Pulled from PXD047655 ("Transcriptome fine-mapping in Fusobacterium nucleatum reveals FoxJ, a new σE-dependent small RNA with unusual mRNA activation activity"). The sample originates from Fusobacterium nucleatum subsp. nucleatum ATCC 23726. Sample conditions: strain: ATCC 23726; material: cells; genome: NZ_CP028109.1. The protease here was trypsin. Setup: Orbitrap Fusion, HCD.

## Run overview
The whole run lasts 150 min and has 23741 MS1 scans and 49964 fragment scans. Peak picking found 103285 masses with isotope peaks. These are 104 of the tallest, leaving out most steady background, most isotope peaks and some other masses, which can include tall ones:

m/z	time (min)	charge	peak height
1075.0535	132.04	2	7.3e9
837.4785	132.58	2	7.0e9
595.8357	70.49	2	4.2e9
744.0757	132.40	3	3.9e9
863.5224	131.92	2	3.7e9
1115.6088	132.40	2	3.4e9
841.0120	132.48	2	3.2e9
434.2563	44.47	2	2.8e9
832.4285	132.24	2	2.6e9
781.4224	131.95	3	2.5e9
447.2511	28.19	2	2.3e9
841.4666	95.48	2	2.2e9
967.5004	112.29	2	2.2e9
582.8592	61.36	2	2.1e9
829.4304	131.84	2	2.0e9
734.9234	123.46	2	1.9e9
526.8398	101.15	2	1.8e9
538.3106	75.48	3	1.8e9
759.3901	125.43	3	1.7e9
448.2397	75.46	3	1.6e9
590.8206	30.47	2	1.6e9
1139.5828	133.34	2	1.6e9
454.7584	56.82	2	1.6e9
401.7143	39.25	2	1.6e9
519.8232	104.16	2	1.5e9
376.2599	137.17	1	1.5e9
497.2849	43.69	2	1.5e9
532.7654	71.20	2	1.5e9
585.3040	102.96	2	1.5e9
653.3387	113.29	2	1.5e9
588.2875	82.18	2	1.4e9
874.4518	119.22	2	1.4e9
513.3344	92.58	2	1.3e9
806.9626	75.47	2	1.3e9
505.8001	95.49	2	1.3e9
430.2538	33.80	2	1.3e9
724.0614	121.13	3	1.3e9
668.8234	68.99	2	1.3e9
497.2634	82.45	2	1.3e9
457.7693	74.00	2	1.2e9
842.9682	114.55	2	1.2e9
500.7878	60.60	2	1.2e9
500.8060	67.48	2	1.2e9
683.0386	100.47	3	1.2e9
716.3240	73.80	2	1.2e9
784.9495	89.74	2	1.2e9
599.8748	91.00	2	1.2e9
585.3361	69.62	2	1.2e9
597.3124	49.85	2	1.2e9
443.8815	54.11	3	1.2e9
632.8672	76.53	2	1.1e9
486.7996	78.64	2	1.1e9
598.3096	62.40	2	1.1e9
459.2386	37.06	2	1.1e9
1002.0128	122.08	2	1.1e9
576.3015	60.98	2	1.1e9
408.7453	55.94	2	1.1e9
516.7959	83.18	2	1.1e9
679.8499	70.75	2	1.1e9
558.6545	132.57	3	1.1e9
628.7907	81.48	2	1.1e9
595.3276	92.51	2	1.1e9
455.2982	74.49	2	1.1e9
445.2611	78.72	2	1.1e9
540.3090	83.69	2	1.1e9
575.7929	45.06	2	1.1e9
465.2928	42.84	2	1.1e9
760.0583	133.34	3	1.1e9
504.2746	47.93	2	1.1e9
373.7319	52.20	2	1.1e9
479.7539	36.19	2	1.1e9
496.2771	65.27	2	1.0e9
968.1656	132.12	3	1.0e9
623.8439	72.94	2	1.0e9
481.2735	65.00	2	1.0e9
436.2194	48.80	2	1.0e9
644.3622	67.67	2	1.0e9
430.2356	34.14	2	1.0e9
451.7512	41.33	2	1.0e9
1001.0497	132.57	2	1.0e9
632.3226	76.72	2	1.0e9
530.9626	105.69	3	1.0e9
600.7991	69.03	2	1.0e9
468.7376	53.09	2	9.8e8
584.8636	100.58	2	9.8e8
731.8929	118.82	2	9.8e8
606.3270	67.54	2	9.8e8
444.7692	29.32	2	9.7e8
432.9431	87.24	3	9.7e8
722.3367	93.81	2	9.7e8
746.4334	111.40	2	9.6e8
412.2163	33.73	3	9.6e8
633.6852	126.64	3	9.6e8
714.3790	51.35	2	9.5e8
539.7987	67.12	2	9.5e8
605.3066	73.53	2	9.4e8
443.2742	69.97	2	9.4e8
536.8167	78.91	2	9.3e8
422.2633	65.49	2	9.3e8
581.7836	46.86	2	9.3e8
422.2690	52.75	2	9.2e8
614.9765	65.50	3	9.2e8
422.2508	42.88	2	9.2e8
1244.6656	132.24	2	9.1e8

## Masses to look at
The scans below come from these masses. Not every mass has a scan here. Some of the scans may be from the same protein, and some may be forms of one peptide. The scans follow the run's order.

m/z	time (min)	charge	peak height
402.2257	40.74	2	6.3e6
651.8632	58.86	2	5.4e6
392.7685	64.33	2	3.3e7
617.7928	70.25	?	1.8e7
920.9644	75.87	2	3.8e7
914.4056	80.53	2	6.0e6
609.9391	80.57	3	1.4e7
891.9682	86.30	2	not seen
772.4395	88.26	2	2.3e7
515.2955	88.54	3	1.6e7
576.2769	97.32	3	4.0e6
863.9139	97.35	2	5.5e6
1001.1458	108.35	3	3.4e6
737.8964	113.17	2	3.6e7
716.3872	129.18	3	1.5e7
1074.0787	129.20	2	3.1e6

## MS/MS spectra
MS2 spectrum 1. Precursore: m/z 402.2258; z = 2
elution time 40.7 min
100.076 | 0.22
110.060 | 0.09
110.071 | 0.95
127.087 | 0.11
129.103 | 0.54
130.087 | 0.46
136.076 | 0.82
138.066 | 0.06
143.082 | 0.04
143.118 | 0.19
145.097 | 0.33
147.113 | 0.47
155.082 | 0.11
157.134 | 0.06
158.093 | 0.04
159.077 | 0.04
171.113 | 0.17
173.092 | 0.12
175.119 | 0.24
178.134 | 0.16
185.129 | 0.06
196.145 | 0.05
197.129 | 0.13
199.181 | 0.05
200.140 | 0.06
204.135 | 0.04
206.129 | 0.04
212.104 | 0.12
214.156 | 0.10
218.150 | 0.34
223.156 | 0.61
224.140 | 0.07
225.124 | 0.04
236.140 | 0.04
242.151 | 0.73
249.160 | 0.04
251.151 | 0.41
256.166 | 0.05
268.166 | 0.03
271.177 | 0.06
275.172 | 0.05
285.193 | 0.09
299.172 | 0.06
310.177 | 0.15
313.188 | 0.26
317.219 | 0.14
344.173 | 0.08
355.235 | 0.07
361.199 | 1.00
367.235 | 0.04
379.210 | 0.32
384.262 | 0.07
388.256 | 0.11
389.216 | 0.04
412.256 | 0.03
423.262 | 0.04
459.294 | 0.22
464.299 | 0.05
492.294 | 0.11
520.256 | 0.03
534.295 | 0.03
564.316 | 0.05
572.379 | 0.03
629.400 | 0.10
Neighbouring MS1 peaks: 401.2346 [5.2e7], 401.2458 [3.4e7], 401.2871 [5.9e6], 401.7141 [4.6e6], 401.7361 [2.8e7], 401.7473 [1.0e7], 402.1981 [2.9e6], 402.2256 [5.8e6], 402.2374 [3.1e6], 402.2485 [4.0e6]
Putative peptide: IAVMNAGK - probable
Protein: Spermidine/putrescine import ATP-binding protein PotA (potA, Q8RI39)
Peak assignments:
100.076 | 0.22 "unassigned"
110.060 | 0.09 "unassigned"
110.071 | 0.95 "unassigned"
127.087 | 0.11 "unassigned"
129.103 | 0.54 "y1-H2O"
130.087 | 0.46 "y1-NH3"
136.076 | 0.82 "unassigned"
138.066 | 0.06 "unassigned"
143.082 | 0.04 "unassigned"
143.118 | 0.19 "unassigned"
145.097 | 0.33 "unassigned"
147.113 | 0.47 "y1"
155.082 | 0.11 "unassigned"
157.134 | 0.06 "a2"
158.093 | 0.04 "unassigned"
159.077 | 0.04 "unassigned"
171.113 | 0.17 "unassigned"
173.092 | 0.12 "unassigned"
175.119 | 0.24 "unassigned"
178.134 | 0.16 "unassigned"
185.129 | 0.06 "b2"
196.145 | 0.05 "unassigned"
197.129 | 0.13 "unassigned"
199.181 | 0.05 "unassigned"
200.140 | 0.06 "unassigned"
204.135 | 0.04 "y2"
206.129 | 0.04 "unassigned"
212.104 | 0.12 "unassigned"
214.156 | 0.10 "unassigned"
218.150 | 0.34 "unassigned"
223.156 | 0.61 "unassigned"
224.140 | 0.07 "unassigned"
225.124 | 0.04 "unassigned"
236.140 | 0.04 "unassigned"
242.151 | 0.73 "unassigned"
249.160 | 0.04 "unassigned"
251.151 | 0.41 "unassigned"
256.166 | 0.05 "unassigned"
268.166 | 0.03 "unassigned"
271.177 | 0.06 "unassigned"
275.172 | 0.05 "y3"
285.193 | 0.09 "unassigned"
299.172 | 0.06 "unassigned"
310.177 | 0.15 "unassigned"
313.188 | 0.26 "unassigned"
317.219 | 0.14 "unassigned"
344.173 | 0.08 "unassigned"
355.235 | 0.07 "unassigned"
361.199 | 1.00 "unassigned"
367.235 | 0.04 "unassigned"
379.210 | 0.32 "unassigned"
384.262 | 0.07 "unassigned"
388.256 | 0.11 "unassigned"
389.216 | 0.04 "y4"
412.256 | 0.03 "unassigned"
423.262 | 0.04 "unassigned"
459.294 | 0.22 "unassigned"
464.299 | 0.05 "unassigned"
492.294 | 0.11 "unassigned"
520.256 | 0.03 "y5"
534.295 | 0.03 "unassigned"
564.316 | 0.05 "unassigned"
572.379 | 0.03 "unassigned"
629.400 | 0.10 "unassigned"

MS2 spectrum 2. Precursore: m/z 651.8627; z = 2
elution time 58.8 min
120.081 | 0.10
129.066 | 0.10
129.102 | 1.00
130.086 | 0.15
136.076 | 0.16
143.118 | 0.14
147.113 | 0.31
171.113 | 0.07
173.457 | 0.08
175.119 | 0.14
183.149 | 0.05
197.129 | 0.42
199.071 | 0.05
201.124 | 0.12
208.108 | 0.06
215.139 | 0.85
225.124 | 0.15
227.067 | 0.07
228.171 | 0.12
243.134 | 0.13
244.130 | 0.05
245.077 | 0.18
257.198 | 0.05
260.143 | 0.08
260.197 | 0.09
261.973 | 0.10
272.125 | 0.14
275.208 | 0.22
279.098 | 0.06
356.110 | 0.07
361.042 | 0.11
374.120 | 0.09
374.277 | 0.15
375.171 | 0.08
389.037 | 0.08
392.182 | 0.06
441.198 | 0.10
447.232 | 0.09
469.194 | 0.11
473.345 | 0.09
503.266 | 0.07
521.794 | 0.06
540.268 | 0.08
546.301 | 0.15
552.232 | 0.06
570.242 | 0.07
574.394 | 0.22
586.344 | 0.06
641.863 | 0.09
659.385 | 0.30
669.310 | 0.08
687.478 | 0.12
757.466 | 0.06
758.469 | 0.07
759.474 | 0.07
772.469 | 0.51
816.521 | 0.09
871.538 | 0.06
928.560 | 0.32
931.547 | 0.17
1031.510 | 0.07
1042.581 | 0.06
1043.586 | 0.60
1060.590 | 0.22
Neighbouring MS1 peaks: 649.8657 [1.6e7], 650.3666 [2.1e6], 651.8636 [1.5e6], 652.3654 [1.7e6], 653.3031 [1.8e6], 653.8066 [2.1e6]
Putative peptide: MKDGVILVNTGR - confident
Protein: 2-hydroxyacid dehydrogenase (FN0511, Q8RG11)
Peak assignments:
120.081 | 0.10 "unassigned"
129.066 | 0.10 "unassigned"
129.102 | 1.00 "unassigned"
130.086 | 0.15 "unassigned"
136.076 | 0.16 "unassigned"
143.118 | 0.14 "unassigned"
147.113 | 0.31 "unassigned"
171.113 | 0.07 "unassigned"
173.457 | 0.08 "unassigned"
175.119 | 0.14 "y1"
183.149 | 0.05 "unassigned"
197.129 | 0.42 "unassigned"
199.071 | 0.05 "unassigned"
201.124 | 0.12 "unassigned"
208.108 | 0.06 "unassigned"
215.139 | 0.85 "unassigned"
225.124 | 0.15 "unassigned"
227.067 | 0.07 "unassigned"
228.171 | 0.12 "unassigned"
243.134 | 0.13 "unassigned"
244.130 | 0.05 "unassigned"
245.077 | 0.18 "unassigned"
257.198 | 0.05 "unassigned"
260.143 | 0.08 "b2"
260.197 | 0.09 "unassigned"
261.973 | 0.10 "unassigned"
272.125 | 0.14 "internal-DGV"
275.208 | 0.22 "unassigned"
279.098 | 0.06 "unassigned"
356.110 | 0.07 "unassigned"
361.042 | 0.11 "unassigned"
374.120 | 0.09 "unassigned"
374.277 | 0.15 "unassigned"
375.171 | 0.08 "b3"
389.037 | 0.08 "unassigned"
392.182 | 0.06 "unassigned"
441.198 | 0.10 "unassigned"
447.232 | 0.09 "y4"
469.194 | 0.11 "unassigned"
473.345 | 0.09 "unassigned"
503.266 | 0.07 "unassigned"
521.794 | 0.06 "unassigned"
540.268 | 0.08 "unassigned"
546.301 | 0.15 "y5"
552.232 | 0.06 "unassigned"
570.242 | 0.07 "unassigned"
574.394 | 0.22 "unassigned"
586.344 | 0.06 "y11^2+"
641.863 | 0.09 "unassigned"
659.385 | 0.30 "y6"
669.310 | 0.08 "unassigned"
687.478 | 0.12 "unassigned"
757.466 | 0.06 "unassigned"
758.469 | 0.07 "unassigned"
759.474 | 0.07 "unassigned"
772.469 | 0.51 "y7"
816.521 | 0.09 "unassigned"
871.538 | 0.06 "y8"
928.560 | 0.32 "y9"
931.547 | 0.17 "unassigned"
1031.510 | 0.07 "unassigned"
1042.581 | 0.06 "unassigned"
1043.586 | 0.60 "y10"
1060.590 | 0.22 "unassigned"
Looks chimeric with: EIEDEITVVKK, 2+, precursor 651.86. Ions: y1 (147.113), b2 (243.134), y2 (275.208), y3 (374.277), y4 (473.345), y5 (574.394), y6 (687.478), y7 (816.521), y8 (931.547), y9 (1060.590)

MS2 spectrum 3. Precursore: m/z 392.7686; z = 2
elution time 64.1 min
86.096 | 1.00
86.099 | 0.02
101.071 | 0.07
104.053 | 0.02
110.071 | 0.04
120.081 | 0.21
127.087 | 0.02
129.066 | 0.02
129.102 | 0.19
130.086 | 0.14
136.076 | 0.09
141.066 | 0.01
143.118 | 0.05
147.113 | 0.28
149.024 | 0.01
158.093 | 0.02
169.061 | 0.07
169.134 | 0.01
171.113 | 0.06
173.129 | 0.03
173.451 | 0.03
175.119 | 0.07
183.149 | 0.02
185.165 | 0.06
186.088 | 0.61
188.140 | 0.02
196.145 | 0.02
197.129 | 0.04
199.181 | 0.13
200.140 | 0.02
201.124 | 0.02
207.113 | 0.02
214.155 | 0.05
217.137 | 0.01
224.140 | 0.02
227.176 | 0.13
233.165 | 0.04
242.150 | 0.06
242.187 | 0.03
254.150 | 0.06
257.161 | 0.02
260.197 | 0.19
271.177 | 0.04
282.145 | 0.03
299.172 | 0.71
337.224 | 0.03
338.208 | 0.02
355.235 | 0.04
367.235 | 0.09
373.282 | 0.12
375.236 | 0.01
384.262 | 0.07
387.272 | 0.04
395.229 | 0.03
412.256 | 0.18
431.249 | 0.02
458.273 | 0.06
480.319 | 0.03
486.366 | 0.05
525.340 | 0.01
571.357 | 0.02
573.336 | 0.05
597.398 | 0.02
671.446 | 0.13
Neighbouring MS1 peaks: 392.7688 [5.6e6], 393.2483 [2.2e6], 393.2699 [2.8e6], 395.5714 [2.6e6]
Putative peptide: IGQILIK - confident
Protein: 2-hydroxyacid dehydrogenase (FN0511, Q8RG11)
Peak assignments:
86.096 | 1.00 "immonium L/I"
86.099 | 0.02 "unassigned"
101.071 | 0.07 "immonium Q"
104.053 | 0.02 "unassigned"
110.071 | 0.04 "unassigned"
120.081 | 0.21 "unassigned"
127.087 | 0.02 "unassigned"
129.066 | 0.02 "unassigned"
129.102 | 0.19 "y1-H2O"
130.086 | 0.14 "y1-NH3"
136.076 | 0.09 "unassigned"
141.066 | 0.01 "unassigned"
143.118 | 0.05 "a2"
147.113 | 0.28 "y1"
149.024 | 0.01 "unassigned"
158.093 | 0.02 "internal-GQ-CO"
169.061 | 0.07 "unassigned"
169.134 | 0.01 "unassigned"
171.113 | 0.06 "b2"
173.129 | 0.03 "unassigned"
173.451 | 0.03 "unassigned"
175.119 | 0.07 "unassigned"
183.149 | 0.02 "unassigned"
185.165 | 0.06 "unassigned"
186.088 | 0.61 "internal-GQ"
188.140 | 0.02 "unassigned"
196.145 | 0.02 "unassigned"
197.129 | 0.04 "unassigned"
199.181 | 0.13 "internal-IL-CO"
200.140 | 0.02 "unassigned"
201.124 | 0.02 "unassigned"
207.113 | 0.02 "unassigned"
214.155 | 0.05 "internal-QI-CO"
217.137 | 0.01 "unassigned"
224.140 | 0.02 "unassigned"
227.176 | 0.13 "internal-IL"
233.165 | 0.04 "unassigned"
242.150 | 0.06 "internal-QI"
242.187 | 0.03 "y2-H2O"
254.150 | 0.06 "unassigned"
257.161 | 0.02 "unassigned"
260.197 | 0.19 "y2"
271.177 | 0.04 "a3"
282.145 | 0.03 "b3-NH3"
299.172 | 0.71 "b3"
337.224 | 0.03 "unassigned"
338.208 | 0.02 "unassigned"
355.235 | 0.04 "internal-QIL"
367.235 | 0.09 "unassigned"
373.282 | 0.12 "y3"
375.236 | 0.01 "unassigned"
384.262 | 0.07 "a4"
387.272 | 0.04 "unassigned"
395.229 | 0.03 "b4-NH3"
412.256 | 0.18 "b4"
431.249 | 0.02 "unassigned"
458.273 | 0.06 "unassigned"
480.319 | 0.03 "unassigned"
486.366 | 0.05 "y4"
525.340 | 0.01 "b5"
571.357 | 0.02 "unassigned"
573.336 | 0.05 "unassigned"
597.398 | 0.02 "y5-NH3"
671.446 | 0.13 "y6"

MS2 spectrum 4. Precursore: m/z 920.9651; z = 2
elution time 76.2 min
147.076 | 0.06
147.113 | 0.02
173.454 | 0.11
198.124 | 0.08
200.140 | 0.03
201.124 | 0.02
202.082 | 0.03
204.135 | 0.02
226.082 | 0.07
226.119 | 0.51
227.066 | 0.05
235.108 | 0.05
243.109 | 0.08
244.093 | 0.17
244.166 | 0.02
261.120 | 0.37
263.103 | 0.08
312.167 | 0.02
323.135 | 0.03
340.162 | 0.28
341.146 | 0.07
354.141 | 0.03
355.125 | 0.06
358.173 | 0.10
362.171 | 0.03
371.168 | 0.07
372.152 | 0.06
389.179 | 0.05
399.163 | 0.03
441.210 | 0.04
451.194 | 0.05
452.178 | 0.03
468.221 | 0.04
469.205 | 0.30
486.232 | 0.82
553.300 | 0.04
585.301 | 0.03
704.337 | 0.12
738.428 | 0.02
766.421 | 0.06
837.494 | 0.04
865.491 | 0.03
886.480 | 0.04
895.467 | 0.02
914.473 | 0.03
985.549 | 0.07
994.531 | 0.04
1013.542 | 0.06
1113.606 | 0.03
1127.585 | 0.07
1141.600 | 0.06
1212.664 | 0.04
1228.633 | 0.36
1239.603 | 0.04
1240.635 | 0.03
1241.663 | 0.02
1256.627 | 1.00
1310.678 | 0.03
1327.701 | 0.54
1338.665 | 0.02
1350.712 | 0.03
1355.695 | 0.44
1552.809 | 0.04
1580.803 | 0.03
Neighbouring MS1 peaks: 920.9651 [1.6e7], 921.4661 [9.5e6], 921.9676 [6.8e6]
Putative peptide: DFVEGRPLVNEVPQNQ - confident
Protein: 2-hydroxyacid dehydrogenase (FN0511, Q8RG11)
Peak assignments:
147.076 | 0.06 "y1"
147.113 | 0.02 "unassigned"
173.454 | 0.11 "unassigned"
198.124 | 0.08 "internal-PQ-CO"
200.140 | 0.03 "unassigned"
201.124 | 0.02 "unassigned"
202.082 | 0.03 "unassigned"
204.135 | 0.02 "unassigned"
226.082 | 0.07 "unassigned"
226.119 | 0.51 "internal-PQ"
227.066 | 0.05 "unassigned"
235.108 | 0.05 "a2"
243.109 | 0.08 "y2-H2O"
244.093 | 0.17 "y2-NH3"
244.166 | 0.02 "unassigned"
261.120 | 0.37 "y2"
263.103 | 0.08 "b2"
312.167 | 0.02 "unassigned"
323.135 | 0.03 "unassigned"
340.162 | 0.28 "internal-PQN"
341.146 | 0.07 "unassigned"
354.141 | 0.03 "unassigned"
355.125 | 0.06 "unassigned"
358.173 | 0.10 "unassigned"
362.171 | 0.03 "b3"
371.168 | 0.07 "y3-H2O"
372.152 | 0.06 "y3-NH3"
389.179 | 0.05 "y3"
399.163 | 0.03 "unassigned"
441.210 | 0.04 "unassigned"
451.194 | 0.05 "unassigned"
452.178 | 0.03 "unassigned"
468.221 | 0.04 "y4-H2O"
469.205 | 0.30 "y4-NH3"
486.232 | 0.82 "y4"
553.300 | 0.04 "internal-PLVNE"
585.301 | 0.03 "y5"
704.337 | 0.12 "b6"
738.428 | 0.02 "unassigned"
766.421 | 0.06 "unassigned"
837.494 | 0.04 "unassigned"
865.491 | 0.03 "unassigned"
886.480 | 0.04 "a8"
895.467 | 0.02 "unassigned"
914.473 | 0.03 "b8"
985.549 | 0.07 "a9"
994.531 | 0.04 "unassigned"
1013.542 | 0.06 "b9"
1113.606 | 0.03 "unassigned"
1127.585 | 0.07 "b10"
1141.600 | 0.06 "unassigned"
1212.664 | 0.04 "unassigned"
1228.633 | 0.36 "a11"
1239.603 | 0.04 "b11-NH3"
1240.635 | 0.03 "unassigned"
1241.663 | 0.02 "unassigned"
1256.627 | 1.00 "b11"
1310.678 | 0.03 "unassigned"
1327.701 | 0.54 "a12"
1338.665 | 0.02 "b12-NH3"
1350.712 | 0.03 "y12"
1355.695 | 0.44 "b12"
1552.809 | 0.04 "a14"
1580.803 | 0.03 "b14"

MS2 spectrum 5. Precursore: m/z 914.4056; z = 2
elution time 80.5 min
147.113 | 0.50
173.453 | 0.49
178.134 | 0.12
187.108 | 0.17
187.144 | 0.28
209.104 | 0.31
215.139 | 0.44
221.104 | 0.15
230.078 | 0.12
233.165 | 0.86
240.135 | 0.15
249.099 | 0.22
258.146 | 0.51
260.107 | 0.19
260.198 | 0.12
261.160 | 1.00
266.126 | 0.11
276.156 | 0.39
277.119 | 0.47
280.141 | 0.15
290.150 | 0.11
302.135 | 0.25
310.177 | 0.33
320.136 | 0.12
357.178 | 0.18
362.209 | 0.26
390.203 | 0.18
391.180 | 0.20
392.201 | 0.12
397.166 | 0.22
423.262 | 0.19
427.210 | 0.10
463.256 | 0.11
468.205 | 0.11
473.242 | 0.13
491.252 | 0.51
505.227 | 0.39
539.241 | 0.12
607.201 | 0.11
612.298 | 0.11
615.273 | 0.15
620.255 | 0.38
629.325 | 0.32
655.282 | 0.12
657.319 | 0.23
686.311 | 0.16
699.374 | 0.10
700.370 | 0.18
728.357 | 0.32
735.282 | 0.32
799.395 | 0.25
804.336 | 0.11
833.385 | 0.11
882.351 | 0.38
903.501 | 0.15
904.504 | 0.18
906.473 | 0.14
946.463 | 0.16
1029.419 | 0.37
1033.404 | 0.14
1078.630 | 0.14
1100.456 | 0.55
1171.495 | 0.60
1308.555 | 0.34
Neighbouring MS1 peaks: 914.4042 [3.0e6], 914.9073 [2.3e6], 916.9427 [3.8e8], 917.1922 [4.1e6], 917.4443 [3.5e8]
Putative peptide: IFMQHAAFFDDNDEK - confident
Protein: Spermidine/putrescine import ATP-binding protein PotA (potA, Q8RI39)
Peak assignments:
147.113 | 0.50 "y1"
173.453 | 0.49 "unassigned"
178.134 | 0.12 "unassigned"
187.108 | 0.17 "unassigned"
187.144 | 0.28 "unassigned"
209.104 | 0.31 "internal-HA"
215.139 | 0.44 "unassigned"
221.104 | 0.15 "unassigned"
230.078 | 0.12 "internal-DN"
233.165 | 0.86 "a2"
240.135 | 0.15 "unassigned"
249.099 | 0.22 "unassigned"
258.146 | 0.51 "y2-H2O"
260.107 | 0.19 "internal-MQ"
260.198 | 0.12 "unassigned"
261.160 | 1.00 "b2"
266.126 | 0.11 "internal-QH"
276.156 | 0.39 "y2"
277.119 | 0.47 "unassigned"
280.141 | 0.15 "internal-HAA"
290.150 | 0.11 "internal-AAF"
302.135 | 0.25 "unassigned"
310.177 | 0.33 "unassigned"
320.136 | 0.12 "unassigned"
357.178 | 0.18 "unassigned"
362.209 | 0.26 "unassigned"
390.203 | 0.18 "unassigned"
391.180 | 0.20 "y3"
392.201 | 0.12 "b3"
397.166 | 0.22 "internal-MQH"
423.262 | 0.19 "unassigned"
427.210 | 0.10 "internal-HAAF"
463.256 | 0.11 "unassigned"
468.205 | 0.11 "internal-MQHA"
473.242 | 0.13 "unassigned"
491.252 | 0.51 "unassigned"
505.227 | 0.39 "y4"
539.241 | 0.12 "unassigned"
607.201 | 0.11 "unassigned"
612.298 | 0.11 "unassigned"
615.273 | 0.15 "unassigned"
620.255 | 0.38 "y5"
629.325 | 0.32 "a5"
655.282 | 0.12 "unassigned"
657.319 | 0.23 "b5"
686.311 | 0.16 "unassigned"
699.374 | 0.10 "unassigned"
700.370 | 0.18 "unassigned"
728.357 | 0.32 "b6"
735.282 | 0.32 "y6"
799.395 | 0.25 "b7"
804.336 | 0.11 "unassigned"
833.385 | 0.11 "unassigned"
882.351 | 0.38 "y7"
903.501 | 0.15 "unassigned"
904.504 | 0.18 "unassigned"
906.473 | 0.14 "unassigned"
946.463 | 0.16 "b8"
1029.419 | 0.37 "y8"
1033.404 | 0.14 "unassigned"
1078.630 | 0.14 "unassigned"
1100.456 | 0.55 "y9"
1171.495 | 0.60 "y10"
1308.555 | 0.34 "y11"

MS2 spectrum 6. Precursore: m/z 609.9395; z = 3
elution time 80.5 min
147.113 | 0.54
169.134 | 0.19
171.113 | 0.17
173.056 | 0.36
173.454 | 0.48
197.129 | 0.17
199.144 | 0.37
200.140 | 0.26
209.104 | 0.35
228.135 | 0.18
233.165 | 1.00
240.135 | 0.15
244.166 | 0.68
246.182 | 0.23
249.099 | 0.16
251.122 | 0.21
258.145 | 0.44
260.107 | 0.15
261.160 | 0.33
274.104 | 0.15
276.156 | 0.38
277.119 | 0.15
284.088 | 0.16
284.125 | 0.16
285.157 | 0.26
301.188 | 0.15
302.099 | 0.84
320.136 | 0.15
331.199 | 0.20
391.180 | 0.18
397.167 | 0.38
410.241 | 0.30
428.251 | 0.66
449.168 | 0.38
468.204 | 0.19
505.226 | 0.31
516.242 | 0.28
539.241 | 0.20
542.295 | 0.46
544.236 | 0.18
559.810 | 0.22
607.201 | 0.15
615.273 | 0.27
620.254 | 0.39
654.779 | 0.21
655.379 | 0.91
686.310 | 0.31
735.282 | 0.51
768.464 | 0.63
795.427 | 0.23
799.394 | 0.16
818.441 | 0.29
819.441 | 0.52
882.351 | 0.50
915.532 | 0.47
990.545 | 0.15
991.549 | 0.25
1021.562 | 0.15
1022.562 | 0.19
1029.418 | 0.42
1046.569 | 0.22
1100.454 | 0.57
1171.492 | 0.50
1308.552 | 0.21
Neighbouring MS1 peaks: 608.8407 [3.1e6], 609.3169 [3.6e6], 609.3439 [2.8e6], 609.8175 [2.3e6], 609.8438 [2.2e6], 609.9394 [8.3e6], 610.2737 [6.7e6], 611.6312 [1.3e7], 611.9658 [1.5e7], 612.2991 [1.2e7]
Same neutral mass as scan 5, at another charge and at about the same time. Recurring here: that scan's y4, y5, y6, y7, y8, y9, y10 and y11.
Putative peptide: IFMQHAAFFDDNDEK - confident
Protein: Spermidine/putrescine import ATP-binding protein PotA (potA, Q8RI39)
Peak assignments:
147.113 | 0.54 "y1"
169.134 | 0.19 "unassigned"
171.113 | 0.17 "unassigned"
173.056 | 0.36 "unassigned"
173.454 | 0.48 "unassigned"
197.129 | 0.17 "unassigned"
199.144 | 0.37 "unassigned"
200.140 | 0.26 "unassigned"
209.104 | 0.35 "unassigned"
228.135 | 0.18 "unassigned"
233.165 | 1.00 "a2"
240.135 | 0.15 "unassigned"
244.166 | 0.68 "unassigned"
246.182 | 0.23 "unassigned"
249.099 | 0.16 "unassigned"
251.122 | 0.21 "unassigned"
258.145 | 0.44 "y2-H2O"
260.107 | 0.15 "unassigned"
261.160 | 0.33 "b2"
274.104 | 0.15 "unassigned"
276.156 | 0.38 "y2"
277.119 | 0.15 "unassigned"
284.088 | 0.16 "unassigned"
284.125 | 0.16 "unassigned"
285.157 | 0.26 "unassigned"
301.188 | 0.15 "unassigned"
302.099 | 0.84 "unassigned"
320.136 | 0.15 "unassigned"
331.199 | 0.20 "unassigned"
391.180 | 0.18 "y3"
397.167 | 0.38 "internal-MQH"
410.241 | 0.30 "unassigned"
428.251 | 0.66 "unassigned"
449.168 | 0.38 "unassigned"
468.204 | 0.19 "internal-MQHA"
505.226 | 0.31 "y4"
516.242 | 0.28 "unassigned"
539.241 | 0.20 "unassigned"
542.295 | 0.46 "unassigned"
544.236 | 0.18 "internal-FMQH"
559.810 | 0.22 "unassigned"
607.201 | 0.15 "unassigned"
615.273 | 0.27 "unassigned"
620.254 | 0.39 "y5"
654.779 | 0.21 "y11^2+"
655.379 | 0.91 "unassigned"
686.310 | 0.31 "unassigned"
735.282 | 0.51 "y6"
768.464 | 0.63 "unassigned"
795.427 | 0.23 "unassigned"
799.394 | 0.16 "b7"
818.441 | 0.29 "unassigned"
819.441 | 0.52 "unassigned"
882.351 | 0.50 "y7"
915.532 | 0.47 "unassigned"
990.545 | 0.15 "unassigned"
991.549 | 0.25 "unassigned"
1021.562 | 0.15 "unassigned"
1022.562 | 0.19 "unassigned"
1029.418 | 0.42 "y8"
1046.569 | 0.22 "unassigned"
1100.454 | 0.57 "y9"
1171.492 | 0.50 "y10"
1308.552 | 0.21 "y11"

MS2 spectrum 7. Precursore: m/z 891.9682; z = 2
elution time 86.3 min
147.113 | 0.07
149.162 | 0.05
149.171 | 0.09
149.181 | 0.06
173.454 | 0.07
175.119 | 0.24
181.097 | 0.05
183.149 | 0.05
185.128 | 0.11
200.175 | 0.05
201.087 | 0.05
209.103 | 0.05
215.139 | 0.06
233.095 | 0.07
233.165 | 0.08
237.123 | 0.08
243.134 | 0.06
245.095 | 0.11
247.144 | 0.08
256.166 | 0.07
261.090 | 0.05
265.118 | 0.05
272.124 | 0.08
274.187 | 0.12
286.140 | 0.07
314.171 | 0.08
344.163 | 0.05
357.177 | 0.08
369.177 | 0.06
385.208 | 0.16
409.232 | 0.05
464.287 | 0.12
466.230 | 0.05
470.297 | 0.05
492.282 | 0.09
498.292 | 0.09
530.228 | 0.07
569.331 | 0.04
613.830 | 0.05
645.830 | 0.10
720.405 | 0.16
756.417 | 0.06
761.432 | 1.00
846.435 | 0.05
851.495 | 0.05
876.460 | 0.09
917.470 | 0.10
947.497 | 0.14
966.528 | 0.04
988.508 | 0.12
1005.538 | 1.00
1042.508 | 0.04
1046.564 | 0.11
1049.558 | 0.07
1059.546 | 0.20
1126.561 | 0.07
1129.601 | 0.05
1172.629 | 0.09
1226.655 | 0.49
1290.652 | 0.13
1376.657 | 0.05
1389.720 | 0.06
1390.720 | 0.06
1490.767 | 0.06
Putative peptide: no reliable match
Part of the spectrum fits: KVTYPM[Oxidation]VADPTGFLAR, 2+, precursor 891.47. Ions: y1 (175.119), b4 (492.282), y7 (761.432), y8 (876.460), y9 (947.497), y10 (1046.564), y12 (1290.652)

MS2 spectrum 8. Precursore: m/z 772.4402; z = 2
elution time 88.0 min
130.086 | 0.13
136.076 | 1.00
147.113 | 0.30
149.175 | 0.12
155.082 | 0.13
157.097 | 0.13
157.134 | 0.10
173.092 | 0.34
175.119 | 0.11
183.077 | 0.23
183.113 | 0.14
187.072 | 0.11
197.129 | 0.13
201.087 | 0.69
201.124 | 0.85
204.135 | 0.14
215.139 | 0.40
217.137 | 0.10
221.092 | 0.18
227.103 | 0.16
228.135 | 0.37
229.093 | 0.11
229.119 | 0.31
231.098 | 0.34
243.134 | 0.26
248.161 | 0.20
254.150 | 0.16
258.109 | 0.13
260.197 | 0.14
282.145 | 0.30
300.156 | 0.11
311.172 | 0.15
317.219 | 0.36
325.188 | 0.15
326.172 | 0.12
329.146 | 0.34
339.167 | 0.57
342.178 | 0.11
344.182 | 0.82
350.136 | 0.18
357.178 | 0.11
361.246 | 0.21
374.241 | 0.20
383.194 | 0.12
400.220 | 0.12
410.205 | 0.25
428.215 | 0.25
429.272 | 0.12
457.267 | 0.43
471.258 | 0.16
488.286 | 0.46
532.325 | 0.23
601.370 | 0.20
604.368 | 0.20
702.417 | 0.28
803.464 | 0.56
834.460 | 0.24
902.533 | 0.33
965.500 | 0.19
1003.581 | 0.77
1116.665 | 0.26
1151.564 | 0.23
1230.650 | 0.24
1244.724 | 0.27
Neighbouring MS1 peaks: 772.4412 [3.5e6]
Putative peptide: EAVGAITVTTLNNIK - confident
Protein: 2-hydroxyacid dehydrogenase (FN0511, Q8RG11)
Peak assignments:
130.086 | 0.13 "y1-NH3"
136.076 | 1.00 "unassigned"
147.113 | 0.30 "y1"
149.175 | 0.12 "unassigned"
155.082 | 0.13 "unassigned"
157.097 | 0.13 "internal-VG"
157.134 | 0.10 "unassigned"
173.092 | 0.34 "a2"
175.119 | 0.11 "unassigned"
183.077 | 0.23 "b2-H2O"
183.113 | 0.14 "internal-TV-H2O"
187.072 | 0.11 "unassigned"
197.129 | 0.13 "internal-IT-H2O"
201.087 | 0.69 "b2"
201.124 | 0.85 "internal-TV"
204.135 | 0.14 "unassigned"
215.139 | 0.40 "internal-IT"
217.137 | 0.10 "unassigned"
221.092 | 0.18 "unassigned"
227.103 | 0.16 "unassigned"
228.135 | 0.37 "internal-LN"
229.093 | 0.11 "internal-NN"
229.119 | 0.31 "unassigned"
231.098 | 0.34 "unassigned"
243.134 | 0.26 "unassigned"
248.161 | 0.20 "unassigned"
254.150 | 0.16 "unassigned"
258.109 | 0.13 "unassigned"
260.197 | 0.14 "y2"
282.145 | 0.30 "b3-H2O"
300.156 | 0.11 "b3"
311.172 | 0.15 "unassigned"
317.219 | 0.36 "unassigned"
325.188 | 0.15 "unassigned"
326.172 | 0.12 "unassigned"
329.146 | 0.34 "unassigned"
339.167 | 0.57 "b4-H2O"
342.178 | 0.11 "internal-LNN"
344.182 | 0.82 "unassigned"
350.136 | 0.18 "unassigned"
357.178 | 0.11 "b4"
361.246 | 0.21 "unassigned"
374.241 | 0.20 "y3"
383.194 | 0.12 "unassigned"
400.220 | 0.12 "a5"
410.205 | 0.25 "b5-H2O"
428.215 | 0.25 "b5"
429.272 | 0.12 "unassigned"
457.267 | 0.43 "unassigned"
471.258 | 0.16 "y4-NH3"
488.286 | 0.46 "y4"
532.325 | 0.23 "unassigned"
601.370 | 0.20 "y5"
604.368 | 0.20 "unassigned"
702.417 | 0.28 "y6"
803.464 | 0.56 "y7"
834.460 | 0.24 "unassigned"
902.533 | 0.33 "y8"
965.500 | 0.19 "unassigned"
1003.581 | 0.77 "y9"
1116.665 | 0.26 "y10"
1151.564 | 0.23 "unassigned"
1230.650 | 0.24 "unassigned"
1244.724 | 0.27 "y12"

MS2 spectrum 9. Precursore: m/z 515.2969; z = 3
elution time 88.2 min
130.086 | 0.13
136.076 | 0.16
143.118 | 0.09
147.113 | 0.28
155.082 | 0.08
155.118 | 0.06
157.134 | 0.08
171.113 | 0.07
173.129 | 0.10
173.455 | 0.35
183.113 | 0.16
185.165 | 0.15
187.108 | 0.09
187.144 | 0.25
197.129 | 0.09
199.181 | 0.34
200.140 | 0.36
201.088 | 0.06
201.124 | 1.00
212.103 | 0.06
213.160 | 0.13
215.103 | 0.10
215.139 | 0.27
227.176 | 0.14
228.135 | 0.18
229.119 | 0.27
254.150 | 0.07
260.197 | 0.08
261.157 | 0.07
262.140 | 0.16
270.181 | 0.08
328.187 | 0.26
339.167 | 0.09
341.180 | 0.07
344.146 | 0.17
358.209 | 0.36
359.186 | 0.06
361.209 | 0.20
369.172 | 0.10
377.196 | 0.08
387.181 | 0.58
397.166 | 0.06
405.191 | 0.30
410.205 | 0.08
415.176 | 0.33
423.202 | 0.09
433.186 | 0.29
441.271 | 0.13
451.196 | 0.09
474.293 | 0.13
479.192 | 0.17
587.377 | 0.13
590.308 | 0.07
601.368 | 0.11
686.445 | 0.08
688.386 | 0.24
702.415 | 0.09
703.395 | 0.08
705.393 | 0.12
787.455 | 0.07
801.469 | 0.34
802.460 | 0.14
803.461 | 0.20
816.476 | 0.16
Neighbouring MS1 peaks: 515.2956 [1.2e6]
Same neutral mass as scan 8, in a different charge state and at about the same time. The peaks in common include that scan's b2, y1, y2, y5, y6 and y7.
Putative peptide: EAVGAITVTTLNNIK - probable
Protein: 2-hydroxyacid dehydrogenase (FN0511, Q8RG11)
Peak assignments:
130.086 | 0.13 "y1-NH3"
136.076 | 0.16 "unassigned"
143.118 | 0.09 "unassigned"
147.113 | 0.28 "y1"
155.082 | 0.08 "unassigned"
155.118 | 0.06 "unassigned"
157.134 | 0.08 "unassigned"
171.113 | 0.07 "unassigned"
173.129 | 0.10 "unassigned"
173.455 | 0.35 "unassigned"
183.113 | 0.16 "unassigned"
185.165 | 0.15 "unassigned"
187.108 | 0.09 "unassigned"
187.144 | 0.25 "unassigned"
197.129 | 0.09 "unassigned"
199.181 | 0.34 "unassigned"
200.140 | 0.36 "unassigned"
201.088 | 0.06 "b2"
201.124 | 1.00 "unassigned"
212.103 | 0.06 "unassigned"
213.160 | 0.13 "unassigned"
215.103 | 0.10 "unassigned"
215.139 | 0.27 "unassigned"
227.176 | 0.14 "unassigned"
228.135 | 0.18 "unassigned"
229.119 | 0.27 "unassigned"
254.150 | 0.07 "unassigned"
260.197 | 0.08 "y2"
261.157 | 0.07 "unassigned"
262.140 | 0.16 "unassigned"
270.181 | 0.08 "unassigned"
328.187 | 0.26 "unassigned"
339.167 | 0.09 "b4-H2O"
341.180 | 0.07 "unassigned"
344.146 | 0.17 "unassigned"
358.209 | 0.36 "unassigned"
359.186 | 0.06 "unassigned"
361.209 | 0.20 "unassigned"
369.172 | 0.10 "unassigned"
377.196 | 0.08 "unassigned"
387.181 | 0.58 "unassigned"
397.166 | 0.06 "unassigned"
405.191 | 0.30 "unassigned"
410.205 | 0.08 "b5-H2O"
415.176 | 0.33 "unassigned"
423.202 | 0.09 "unassigned"
433.186 | 0.29 "unassigned"
441.271 | 0.13 "unassigned"
451.196 | 0.09 "unassigned"
474.293 | 0.13 "unassigned"
479.192 | 0.17 "unassigned"
587.377 | 0.13 "unassigned"
590.308 | 0.07 "unassigned"
601.368 | 0.11 "y5"
686.445 | 0.08 "unassigned"
688.386 | 0.24 "unassigned"
702.415 | 0.09 "y6"
703.395 | 0.08 "unassigned"
705.393 | 0.12 "unassigned"
787.455 | 0.07 "unassigned"
801.469 | 0.34 "unassigned"
802.460 | 0.14 "unassigned"
803.461 | 0.20 "y7"
816.476 | 0.16 "unassigned"

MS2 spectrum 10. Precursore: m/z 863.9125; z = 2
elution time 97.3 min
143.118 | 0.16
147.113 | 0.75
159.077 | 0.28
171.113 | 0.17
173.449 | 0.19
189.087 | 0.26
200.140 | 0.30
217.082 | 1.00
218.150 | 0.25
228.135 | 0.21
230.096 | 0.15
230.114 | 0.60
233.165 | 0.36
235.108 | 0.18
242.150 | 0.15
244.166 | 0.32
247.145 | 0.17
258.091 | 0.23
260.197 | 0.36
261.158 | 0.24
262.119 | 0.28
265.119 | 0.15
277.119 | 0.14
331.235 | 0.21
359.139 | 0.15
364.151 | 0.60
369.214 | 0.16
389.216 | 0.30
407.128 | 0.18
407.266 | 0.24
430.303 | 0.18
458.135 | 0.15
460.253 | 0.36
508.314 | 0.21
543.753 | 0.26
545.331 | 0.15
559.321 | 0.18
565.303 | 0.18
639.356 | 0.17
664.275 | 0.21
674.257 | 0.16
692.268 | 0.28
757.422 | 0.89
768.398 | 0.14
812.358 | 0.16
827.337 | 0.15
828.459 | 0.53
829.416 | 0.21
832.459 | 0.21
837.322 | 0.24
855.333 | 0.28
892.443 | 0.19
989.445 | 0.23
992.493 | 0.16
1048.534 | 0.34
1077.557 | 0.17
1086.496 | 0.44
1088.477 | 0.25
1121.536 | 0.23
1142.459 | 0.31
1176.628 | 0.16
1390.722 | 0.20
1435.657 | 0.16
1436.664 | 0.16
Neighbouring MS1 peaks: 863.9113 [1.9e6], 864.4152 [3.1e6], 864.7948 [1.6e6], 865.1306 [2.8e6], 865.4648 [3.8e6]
Putative peptide: KYGADYNFEMTFLK - probable
Protein: 2-hydroxyacid dehydrogenase (FN0511, Q8RG11)
Peak assignments:
143.118 | 0.16 "unassigned"
147.113 | 0.75 "y1"
159.077 | 0.28 "unassigned"
171.113 | 0.17 "unassigned"
173.449 | 0.19 "unassigned"
189.087 | 0.26 "unassigned"
200.140 | 0.30 "unassigned"
217.082 | 1.00 "unassigned"
218.150 | 0.25 "unassigned"
228.135 | 0.21 "unassigned"
230.096 | 0.15 "unassigned"
230.114 | 0.60 "unassigned"
233.165 | 0.36 "unassigned"
235.108 | 0.18 "unassigned"
242.150 | 0.15 "unassigned"
244.166 | 0.32 "unassigned"
247.145 | 0.17 "unassigned"
258.091 | 0.23 "unassigned"
260.197 | 0.36 "y2"
261.158 | 0.24 "unassigned"
262.119 | 0.28 "unassigned"
265.119 | 0.15 "unassigned"
277.119 | 0.14 "unassigned"
331.235 | 0.21 "unassigned"
359.139 | 0.15 "unassigned"
364.151 | 0.60 "unassigned"
369.214 | 0.16 "unassigned"
389.216 | 0.30 "unassigned"
407.128 | 0.18 "unassigned"
407.266 | 0.24 "y3"
430.303 | 0.18 "unassigned"
458.135 | 0.15 "unassigned"
460.253 | 0.36 "unassigned"
508.314 | 0.21 "y4"
543.753 | 0.26 "unassigned"
545.331 | 0.15 "unassigned"
559.321 | 0.18 "unassigned"
565.303 | 0.18 "unassigned"
639.356 | 0.17 "y5"
664.275 | 0.21 "unassigned"
674.257 | 0.16 "unassigned"
692.268 | 0.28 "unassigned"
757.422 | 0.89 "unassigned"
768.398 | 0.14 "y6"
812.358 | 0.16 "b7"
827.337 | 0.15 "unassigned"
828.459 | 0.53 "unassigned"
829.416 | 0.21 "unassigned"
832.459 | 0.21 "unassigned"
837.322 | 0.24 "unassigned"
855.333 | 0.28 "unassigned"
892.443 | 0.19 "unassigned"
989.445 | 0.23 "unassigned"
992.493 | 0.16 "unassigned"
1048.534 | 0.34 "unassigned"
1077.557 | 0.17 "unassigned"
1086.496 | 0.44 "unassigned"
1088.477 | 0.25 "b9"
1121.536 | 0.23 "unassigned"
1142.459 | 0.31 "unassigned"
1176.628 | 0.16 "unassigned"
1390.722 | 0.20 "unassigned"
1435.657 | 0.16 "y12"
1436.664 | 0.16 "y12 isotope"

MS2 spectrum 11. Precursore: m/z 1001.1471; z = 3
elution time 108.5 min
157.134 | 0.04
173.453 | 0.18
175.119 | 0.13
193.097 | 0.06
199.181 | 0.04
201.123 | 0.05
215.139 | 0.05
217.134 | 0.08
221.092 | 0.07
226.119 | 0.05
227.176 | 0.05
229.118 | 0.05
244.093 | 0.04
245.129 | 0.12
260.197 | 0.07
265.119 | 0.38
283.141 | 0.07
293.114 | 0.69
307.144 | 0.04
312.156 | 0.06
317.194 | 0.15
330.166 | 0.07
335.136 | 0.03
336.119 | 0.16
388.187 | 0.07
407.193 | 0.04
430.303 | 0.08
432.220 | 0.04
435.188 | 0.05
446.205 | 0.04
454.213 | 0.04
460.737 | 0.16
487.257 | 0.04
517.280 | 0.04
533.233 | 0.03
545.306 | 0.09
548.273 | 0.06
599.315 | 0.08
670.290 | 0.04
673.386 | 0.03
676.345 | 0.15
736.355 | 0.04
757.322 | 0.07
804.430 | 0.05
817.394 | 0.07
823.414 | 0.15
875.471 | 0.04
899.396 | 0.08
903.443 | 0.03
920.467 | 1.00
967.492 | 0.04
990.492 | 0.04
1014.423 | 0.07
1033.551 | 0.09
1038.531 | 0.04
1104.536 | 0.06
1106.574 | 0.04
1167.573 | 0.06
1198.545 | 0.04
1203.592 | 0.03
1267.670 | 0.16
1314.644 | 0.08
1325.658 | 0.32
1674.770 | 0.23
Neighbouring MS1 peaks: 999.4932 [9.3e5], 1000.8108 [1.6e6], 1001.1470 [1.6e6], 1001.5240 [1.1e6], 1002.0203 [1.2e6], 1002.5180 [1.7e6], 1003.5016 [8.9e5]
Putative peptide: GYDVVC[Carbamidomethyl]GFANDNINKETIDIMAENGIK at M+1 - possible
Protein: 2-hydroxyacid dehydrogenase (FN0511, Q8RG11), if the peptide is right
Peak assignments:
157.134 | 0.04 "unassigned"
173.453 | 0.18 "unassigned"
175.119 | 0.13 "unassigned"
193.097 | 0.06 "a2"
199.181 | 0.04 "unassigned"
201.123 | 0.05 "unassigned"
215.139 | 0.05 "unassigned"
217.134 | 0.08 "unassigned"
221.092 | 0.07 "b2"
226.119 | 0.05 "unassigned"
227.176 | 0.05 "unassigned"
229.118 | 0.05 "unassigned"
244.093 | 0.04 "unassigned"
245.129 | 0.12 "unassigned"
260.197 | 0.07 "y2"
265.119 | 0.38 "unassigned"
283.141 | 0.07 "unassigned"
293.114 | 0.69 "unassigned"
307.144 | 0.04 "unassigned"
312.156 | 0.06 "unassigned"
317.194 | 0.15 "unassigned"
330.166 | 0.07 "unassigned"
335.136 | 0.03 "unassigned"
336.119 | 0.16 "b3"
388.187 | 0.07 "unassigned"
407.193 | 0.04 "a4"
430.303 | 0.08 "unassigned"
432.220 | 0.04 "unassigned"
435.188 | 0.05 "b4"
446.205 | 0.04 "unassigned"
454.213 | 0.04 "unassigned"
460.737 | 0.16 "unassigned"
487.257 | 0.04 "unassigned"
517.280 | 0.04 "unassigned"
533.233 | 0.03 "unassigned"
545.306 | 0.09 "unassigned"
548.273 | 0.06 "unassigned"
599.315 | 0.08 "unassigned"
670.290 | 0.04 "unassigned"
673.386 | 0.03 "unassigned"
676.345 | 0.15 "unassigned"
736.355 | 0.04 "unassigned"
757.322 | 0.07 "unassigned"
804.430 | 0.05 "unassigned"
817.394 | 0.07 "unassigned"
823.414 | 0.15 "unassigned"
875.471 | 0.04 "y8"
899.396 | 0.08 "unassigned"
903.443 | 0.03 "unassigned"
920.467 | 1.00 "unassigned"
967.492 | 0.04 "unassigned"
990.492 | 0.04 "y9"
1014.423 | 0.07 "unassigned"
1033.551 | 0.09 "unassigned"
1038.531 | 0.04 "unassigned"
1104.536 | 0.06 "unassigned"
1106.574 | 0.04 "unassigned"
1167.573 | 0.06 "unassigned"
1198.545 | 0.04 "unassigned"
1203.592 | 0.03 "unassigned"
1267.670 | 0.16 "unassigned"
1314.644 | 0.08 "unassigned"
1325.658 | 0.32 "unassigned"
1674.770 | 0.23 "unassigned"

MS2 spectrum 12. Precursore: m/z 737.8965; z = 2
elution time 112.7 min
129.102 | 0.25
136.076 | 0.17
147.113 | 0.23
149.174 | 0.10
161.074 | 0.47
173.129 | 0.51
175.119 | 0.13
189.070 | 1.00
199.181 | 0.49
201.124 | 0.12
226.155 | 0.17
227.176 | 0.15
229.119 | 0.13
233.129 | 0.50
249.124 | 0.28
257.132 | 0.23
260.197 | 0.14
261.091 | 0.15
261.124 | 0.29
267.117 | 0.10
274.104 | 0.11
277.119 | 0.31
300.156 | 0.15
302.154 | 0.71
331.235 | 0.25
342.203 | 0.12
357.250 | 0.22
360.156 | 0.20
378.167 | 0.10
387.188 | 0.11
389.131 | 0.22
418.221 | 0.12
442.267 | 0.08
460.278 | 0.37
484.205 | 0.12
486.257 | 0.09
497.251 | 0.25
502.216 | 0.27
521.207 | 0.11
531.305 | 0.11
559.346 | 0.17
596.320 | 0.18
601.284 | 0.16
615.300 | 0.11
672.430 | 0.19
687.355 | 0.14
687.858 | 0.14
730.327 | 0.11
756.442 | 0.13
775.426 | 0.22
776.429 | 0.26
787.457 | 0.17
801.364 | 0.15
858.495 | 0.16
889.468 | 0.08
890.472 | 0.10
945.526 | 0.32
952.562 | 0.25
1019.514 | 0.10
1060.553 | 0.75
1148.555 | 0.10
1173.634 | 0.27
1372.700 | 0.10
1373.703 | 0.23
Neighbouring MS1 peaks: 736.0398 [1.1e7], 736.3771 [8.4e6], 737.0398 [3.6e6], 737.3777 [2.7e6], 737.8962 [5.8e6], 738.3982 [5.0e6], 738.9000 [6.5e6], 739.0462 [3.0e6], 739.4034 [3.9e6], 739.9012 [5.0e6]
Putative peptide: GMLIDSADLVEALK - confident
Protein: 2-hydroxyacid dehydrogenase (FN0511, Q8RG11)
Peak assignments:
129.102 | 0.25 "y1-H2O"
136.076 | 0.17 "unassigned"
147.113 | 0.23 "y1"
149.174 | 0.10 "unassigned"
161.074 | 0.47 "a2"
173.129 | 0.51 "unassigned"
175.119 | 0.13 "unassigned"
189.070 | 1.00 "b2"
199.181 | 0.49 "unassigned"
201.124 | 0.12 "unassigned"
226.155 | 0.17 "unassigned"
227.176 | 0.15 "unassigned"
229.119 | 0.13 "unassigned"
233.129 | 0.50 "unassigned"
249.124 | 0.28 "unassigned"
257.132 | 0.23 "unassigned"
260.197 | 0.14 "y2"
261.091 | 0.15 "unassigned"
261.124 | 0.29 "unassigned"
267.117 | 0.10 "unassigned"
274.104 | 0.11 "internal-DSA"
277.119 | 0.31 "unassigned"
300.156 | 0.15 "internal-ADL"
302.154 | 0.71 "b3"
331.235 | 0.25 "y3"
342.203 | 0.12 "internal-LID"
357.250 | 0.22 "unassigned"
360.156 | 0.20 "unassigned"
378.167 | 0.10 "unassigned"
387.188 | 0.11 "internal-IDSA"
389.131 | 0.22 "internal-DSAD"
418.221 | 0.12 "unassigned"
442.267 | 0.08 "y4-H2O"
460.278 | 0.37 "y4"
484.205 | 0.12 "unassigned"
486.257 | 0.09 "unassigned"
497.251 | 0.25 "unassigned"
502.216 | 0.27 "unassigned"
521.207 | 0.11 "unassigned"
531.305 | 0.11 "unassigned"
559.346 | 0.17 "y5"
596.320 | 0.18 "unassigned"
601.284 | 0.16 "unassigned"
615.300 | 0.11 "unassigned"
672.430 | 0.19 "y6"
687.355 | 0.14 "unassigned"
687.858 | 0.14 "unassigned"
730.327 | 0.11 "unassigned"
756.442 | 0.13 "unassigned"
775.426 | 0.22 "unassigned"
776.429 | 0.26 "unassigned"
787.457 | 0.17 "y7"
801.364 | 0.15 "unassigned"
858.495 | 0.16 "y8"
889.468 | 0.08 "unassigned"
890.472 | 0.10 "unassigned"
945.526 | 0.32 "y9"
952.562 | 0.25 "unassigned"
1019.514 | 0.10 "unassigned"
1060.553 | 0.75 "y10"
1148.555 | 0.10 "unassigned"
1173.634 | 0.27 "y11"
1372.700 | 0.10 "unassigned"
1373.703 | 0.23 "unassigned"

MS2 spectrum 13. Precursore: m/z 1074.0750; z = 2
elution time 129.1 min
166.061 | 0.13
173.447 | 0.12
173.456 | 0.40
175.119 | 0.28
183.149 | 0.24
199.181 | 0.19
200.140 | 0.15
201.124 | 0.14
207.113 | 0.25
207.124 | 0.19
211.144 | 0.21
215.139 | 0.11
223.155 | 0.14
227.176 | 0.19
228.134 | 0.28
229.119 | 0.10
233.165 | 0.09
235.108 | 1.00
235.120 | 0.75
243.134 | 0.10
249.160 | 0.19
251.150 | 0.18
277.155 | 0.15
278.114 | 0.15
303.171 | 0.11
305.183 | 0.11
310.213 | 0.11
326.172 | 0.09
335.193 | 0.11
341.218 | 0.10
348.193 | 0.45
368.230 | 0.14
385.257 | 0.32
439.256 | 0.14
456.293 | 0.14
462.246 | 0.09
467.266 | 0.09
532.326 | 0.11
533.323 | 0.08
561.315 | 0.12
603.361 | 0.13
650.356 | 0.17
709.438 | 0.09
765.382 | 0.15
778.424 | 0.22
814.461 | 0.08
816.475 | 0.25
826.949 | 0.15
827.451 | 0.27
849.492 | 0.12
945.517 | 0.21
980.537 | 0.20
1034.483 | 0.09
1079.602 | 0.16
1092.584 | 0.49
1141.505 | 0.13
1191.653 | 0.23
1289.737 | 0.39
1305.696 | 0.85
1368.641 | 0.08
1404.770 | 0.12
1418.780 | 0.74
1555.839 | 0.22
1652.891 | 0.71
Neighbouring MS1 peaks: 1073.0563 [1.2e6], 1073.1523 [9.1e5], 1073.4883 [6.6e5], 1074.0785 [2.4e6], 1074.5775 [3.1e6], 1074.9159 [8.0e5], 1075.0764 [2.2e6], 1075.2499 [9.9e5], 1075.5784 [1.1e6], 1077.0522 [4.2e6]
Putative peptide: YALFPHLNVFENVAFPLR - confident
Protein: Spermidine/putrescine import ATP-binding protein PotA (potA, Q8RI39)
Peak assignments:
166.061 | 0.13 "unassigned"
173.447 | 0.12 "unassigned"
173.456 | 0.40 "unassigned"
175.119 | 0.28 "y1"
183.149 | 0.24 "internal-PL-CO"
199.181 | 0.19 "unassigned"
200.140 | 0.15 "internal-LN-CO"
201.124 | 0.14 "unassigned"
207.113 | 0.25 "a2"
207.124 | 0.19 "internal-PH-CO"
211.144 | 0.21 "internal-PL"
215.139 | 0.11 "unassigned"
223.155 | 0.14 "internal-HL-CO"
227.176 | 0.19 "unassigned"
228.134 | 0.28 "internal-LN"
229.119 | 0.10 "unassigned"
233.165 | 0.09 "unassigned"
235.108 | 1.00 "b2"
235.120 | 0.75 "internal-PH"
243.134 | 0.10 "unassigned"
249.160 | 0.19 "unassigned"
251.150 | 0.18 "internal-HL"
277.155 | 0.15 "unassigned"
278.114 | 0.15 "unassigned"
303.171 | 0.11 "unassigned"
305.183 | 0.11 "unassigned"
310.213 | 0.11 "unassigned"
326.172 | 0.09 "unassigned"
335.193 | 0.11 "unassigned"
341.218 | 0.10 "unassigned"
348.193 | 0.45 "b3"
368.230 | 0.14 "y3-NH3"
385.257 | 0.32 "y3"
439.256 | 0.14 "unassigned"
456.293 | 0.14 "unassigned"
462.246 | 0.09 "internal-PHLN"
467.266 | 0.09 "unassigned"
532.326 | 0.11 "y4"
533.323 | 0.08 "unassigned"
561.315 | 0.12 "internal-PHLNV"
603.361 | 0.13 "y5"
650.356 | 0.17 "unassigned"
709.438 | 0.09 "unassigned"
765.382 | 0.15 "unassigned"
778.424 | 0.22 "y13^2+"
814.461 | 0.08 "unassigned"
816.475 | 0.25 "y7"
826.949 | 0.15 "y14^2+"
827.451 | 0.27 "y14^2+ isotope"
849.492 | 0.12 "unassigned"
945.517 | 0.21 "y8"
980.537 | 0.20 "unassigned"
1034.483 | 0.09 "unassigned"
1079.602 | 0.16 "unassigned"
1092.584 | 0.49 "y9"
1141.505 | 0.13 "unassigned"
1191.653 | 0.23 "y10"
1289.737 | 0.39 "unassigned"
1305.696 | 0.85 "y11"
1368.641 | 0.08 "unassigned"
1404.770 | 0.12 "unassigned"
1418.780 | 0.74 "y12"
1555.839 | 0.22 "y13"
1652.891 | 0.71 "y14"

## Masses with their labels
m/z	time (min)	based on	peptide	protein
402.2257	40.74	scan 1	IAVMNAGK	potA
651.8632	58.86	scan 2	MKDGVILVNTGR	2-hydroxyacid dehydrogenase (Q8RG11)
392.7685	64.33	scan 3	IGQILIK	2-hydroxyacid dehydrogenase (Q8RG11)
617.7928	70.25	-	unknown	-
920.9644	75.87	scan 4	DFVEGRPLVNEVPQNQ	2-hydroxyacid dehydrogenase (Q8RG11)
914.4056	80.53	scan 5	IFMQHAAFFDDNDEK	potA
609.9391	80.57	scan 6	IFMQHAAFFDDNDEK	potA
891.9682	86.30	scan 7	unknown	-
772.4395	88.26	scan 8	EAVGAITVTTLNNIK	2-hydroxyacid dehydrogenase (Q8RG11)
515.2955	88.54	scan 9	EAVGAITVTTLNNIK	2-hydroxyacid dehydrogenase (Q8RG11)
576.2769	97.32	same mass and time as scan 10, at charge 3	KYGADYNFEMTFLK	2-hydroxyacid dehydrogenase (Q8RG11)
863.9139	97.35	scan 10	KYGADYNFEMTFLK	2-hydroxyacid dehydrogenase (Q8RG11)
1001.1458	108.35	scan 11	GYDVVC[Carbamidomethyl]GFANDNINKETIDIMAENGIK at M+1 (only a guess)	2-hydroxyacid dehydrogenase (Q8RG11), if the peptide is right
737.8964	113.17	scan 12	GMLIDSADLVEALK	2-hydroxyacid dehydrogenase (Q8RG11)
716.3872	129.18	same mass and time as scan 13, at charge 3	YALFPHLNVFENVAFPLR	potA
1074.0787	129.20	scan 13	YALFPHLNVFENVAFPLR	potA

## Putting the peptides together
- Scans 1, 5, 6 and 13: 3 peptides of Spermidine/putrescine import ATP-binding protein PotA (potA, Q8RI39). These scans cover residues 86-103, 206-213 and 335-349 of its 376 residues.
- Scans 2, 3, 4, 8, 9, 10 and 12: 6 peptides of 2-hydroxyacid dehydrogenase (FN0511, Q8RG11). These scans cover residues 21-34, 157-163, 226-251 and 305-335 of its 335 residues. Scan 11 may belong here too.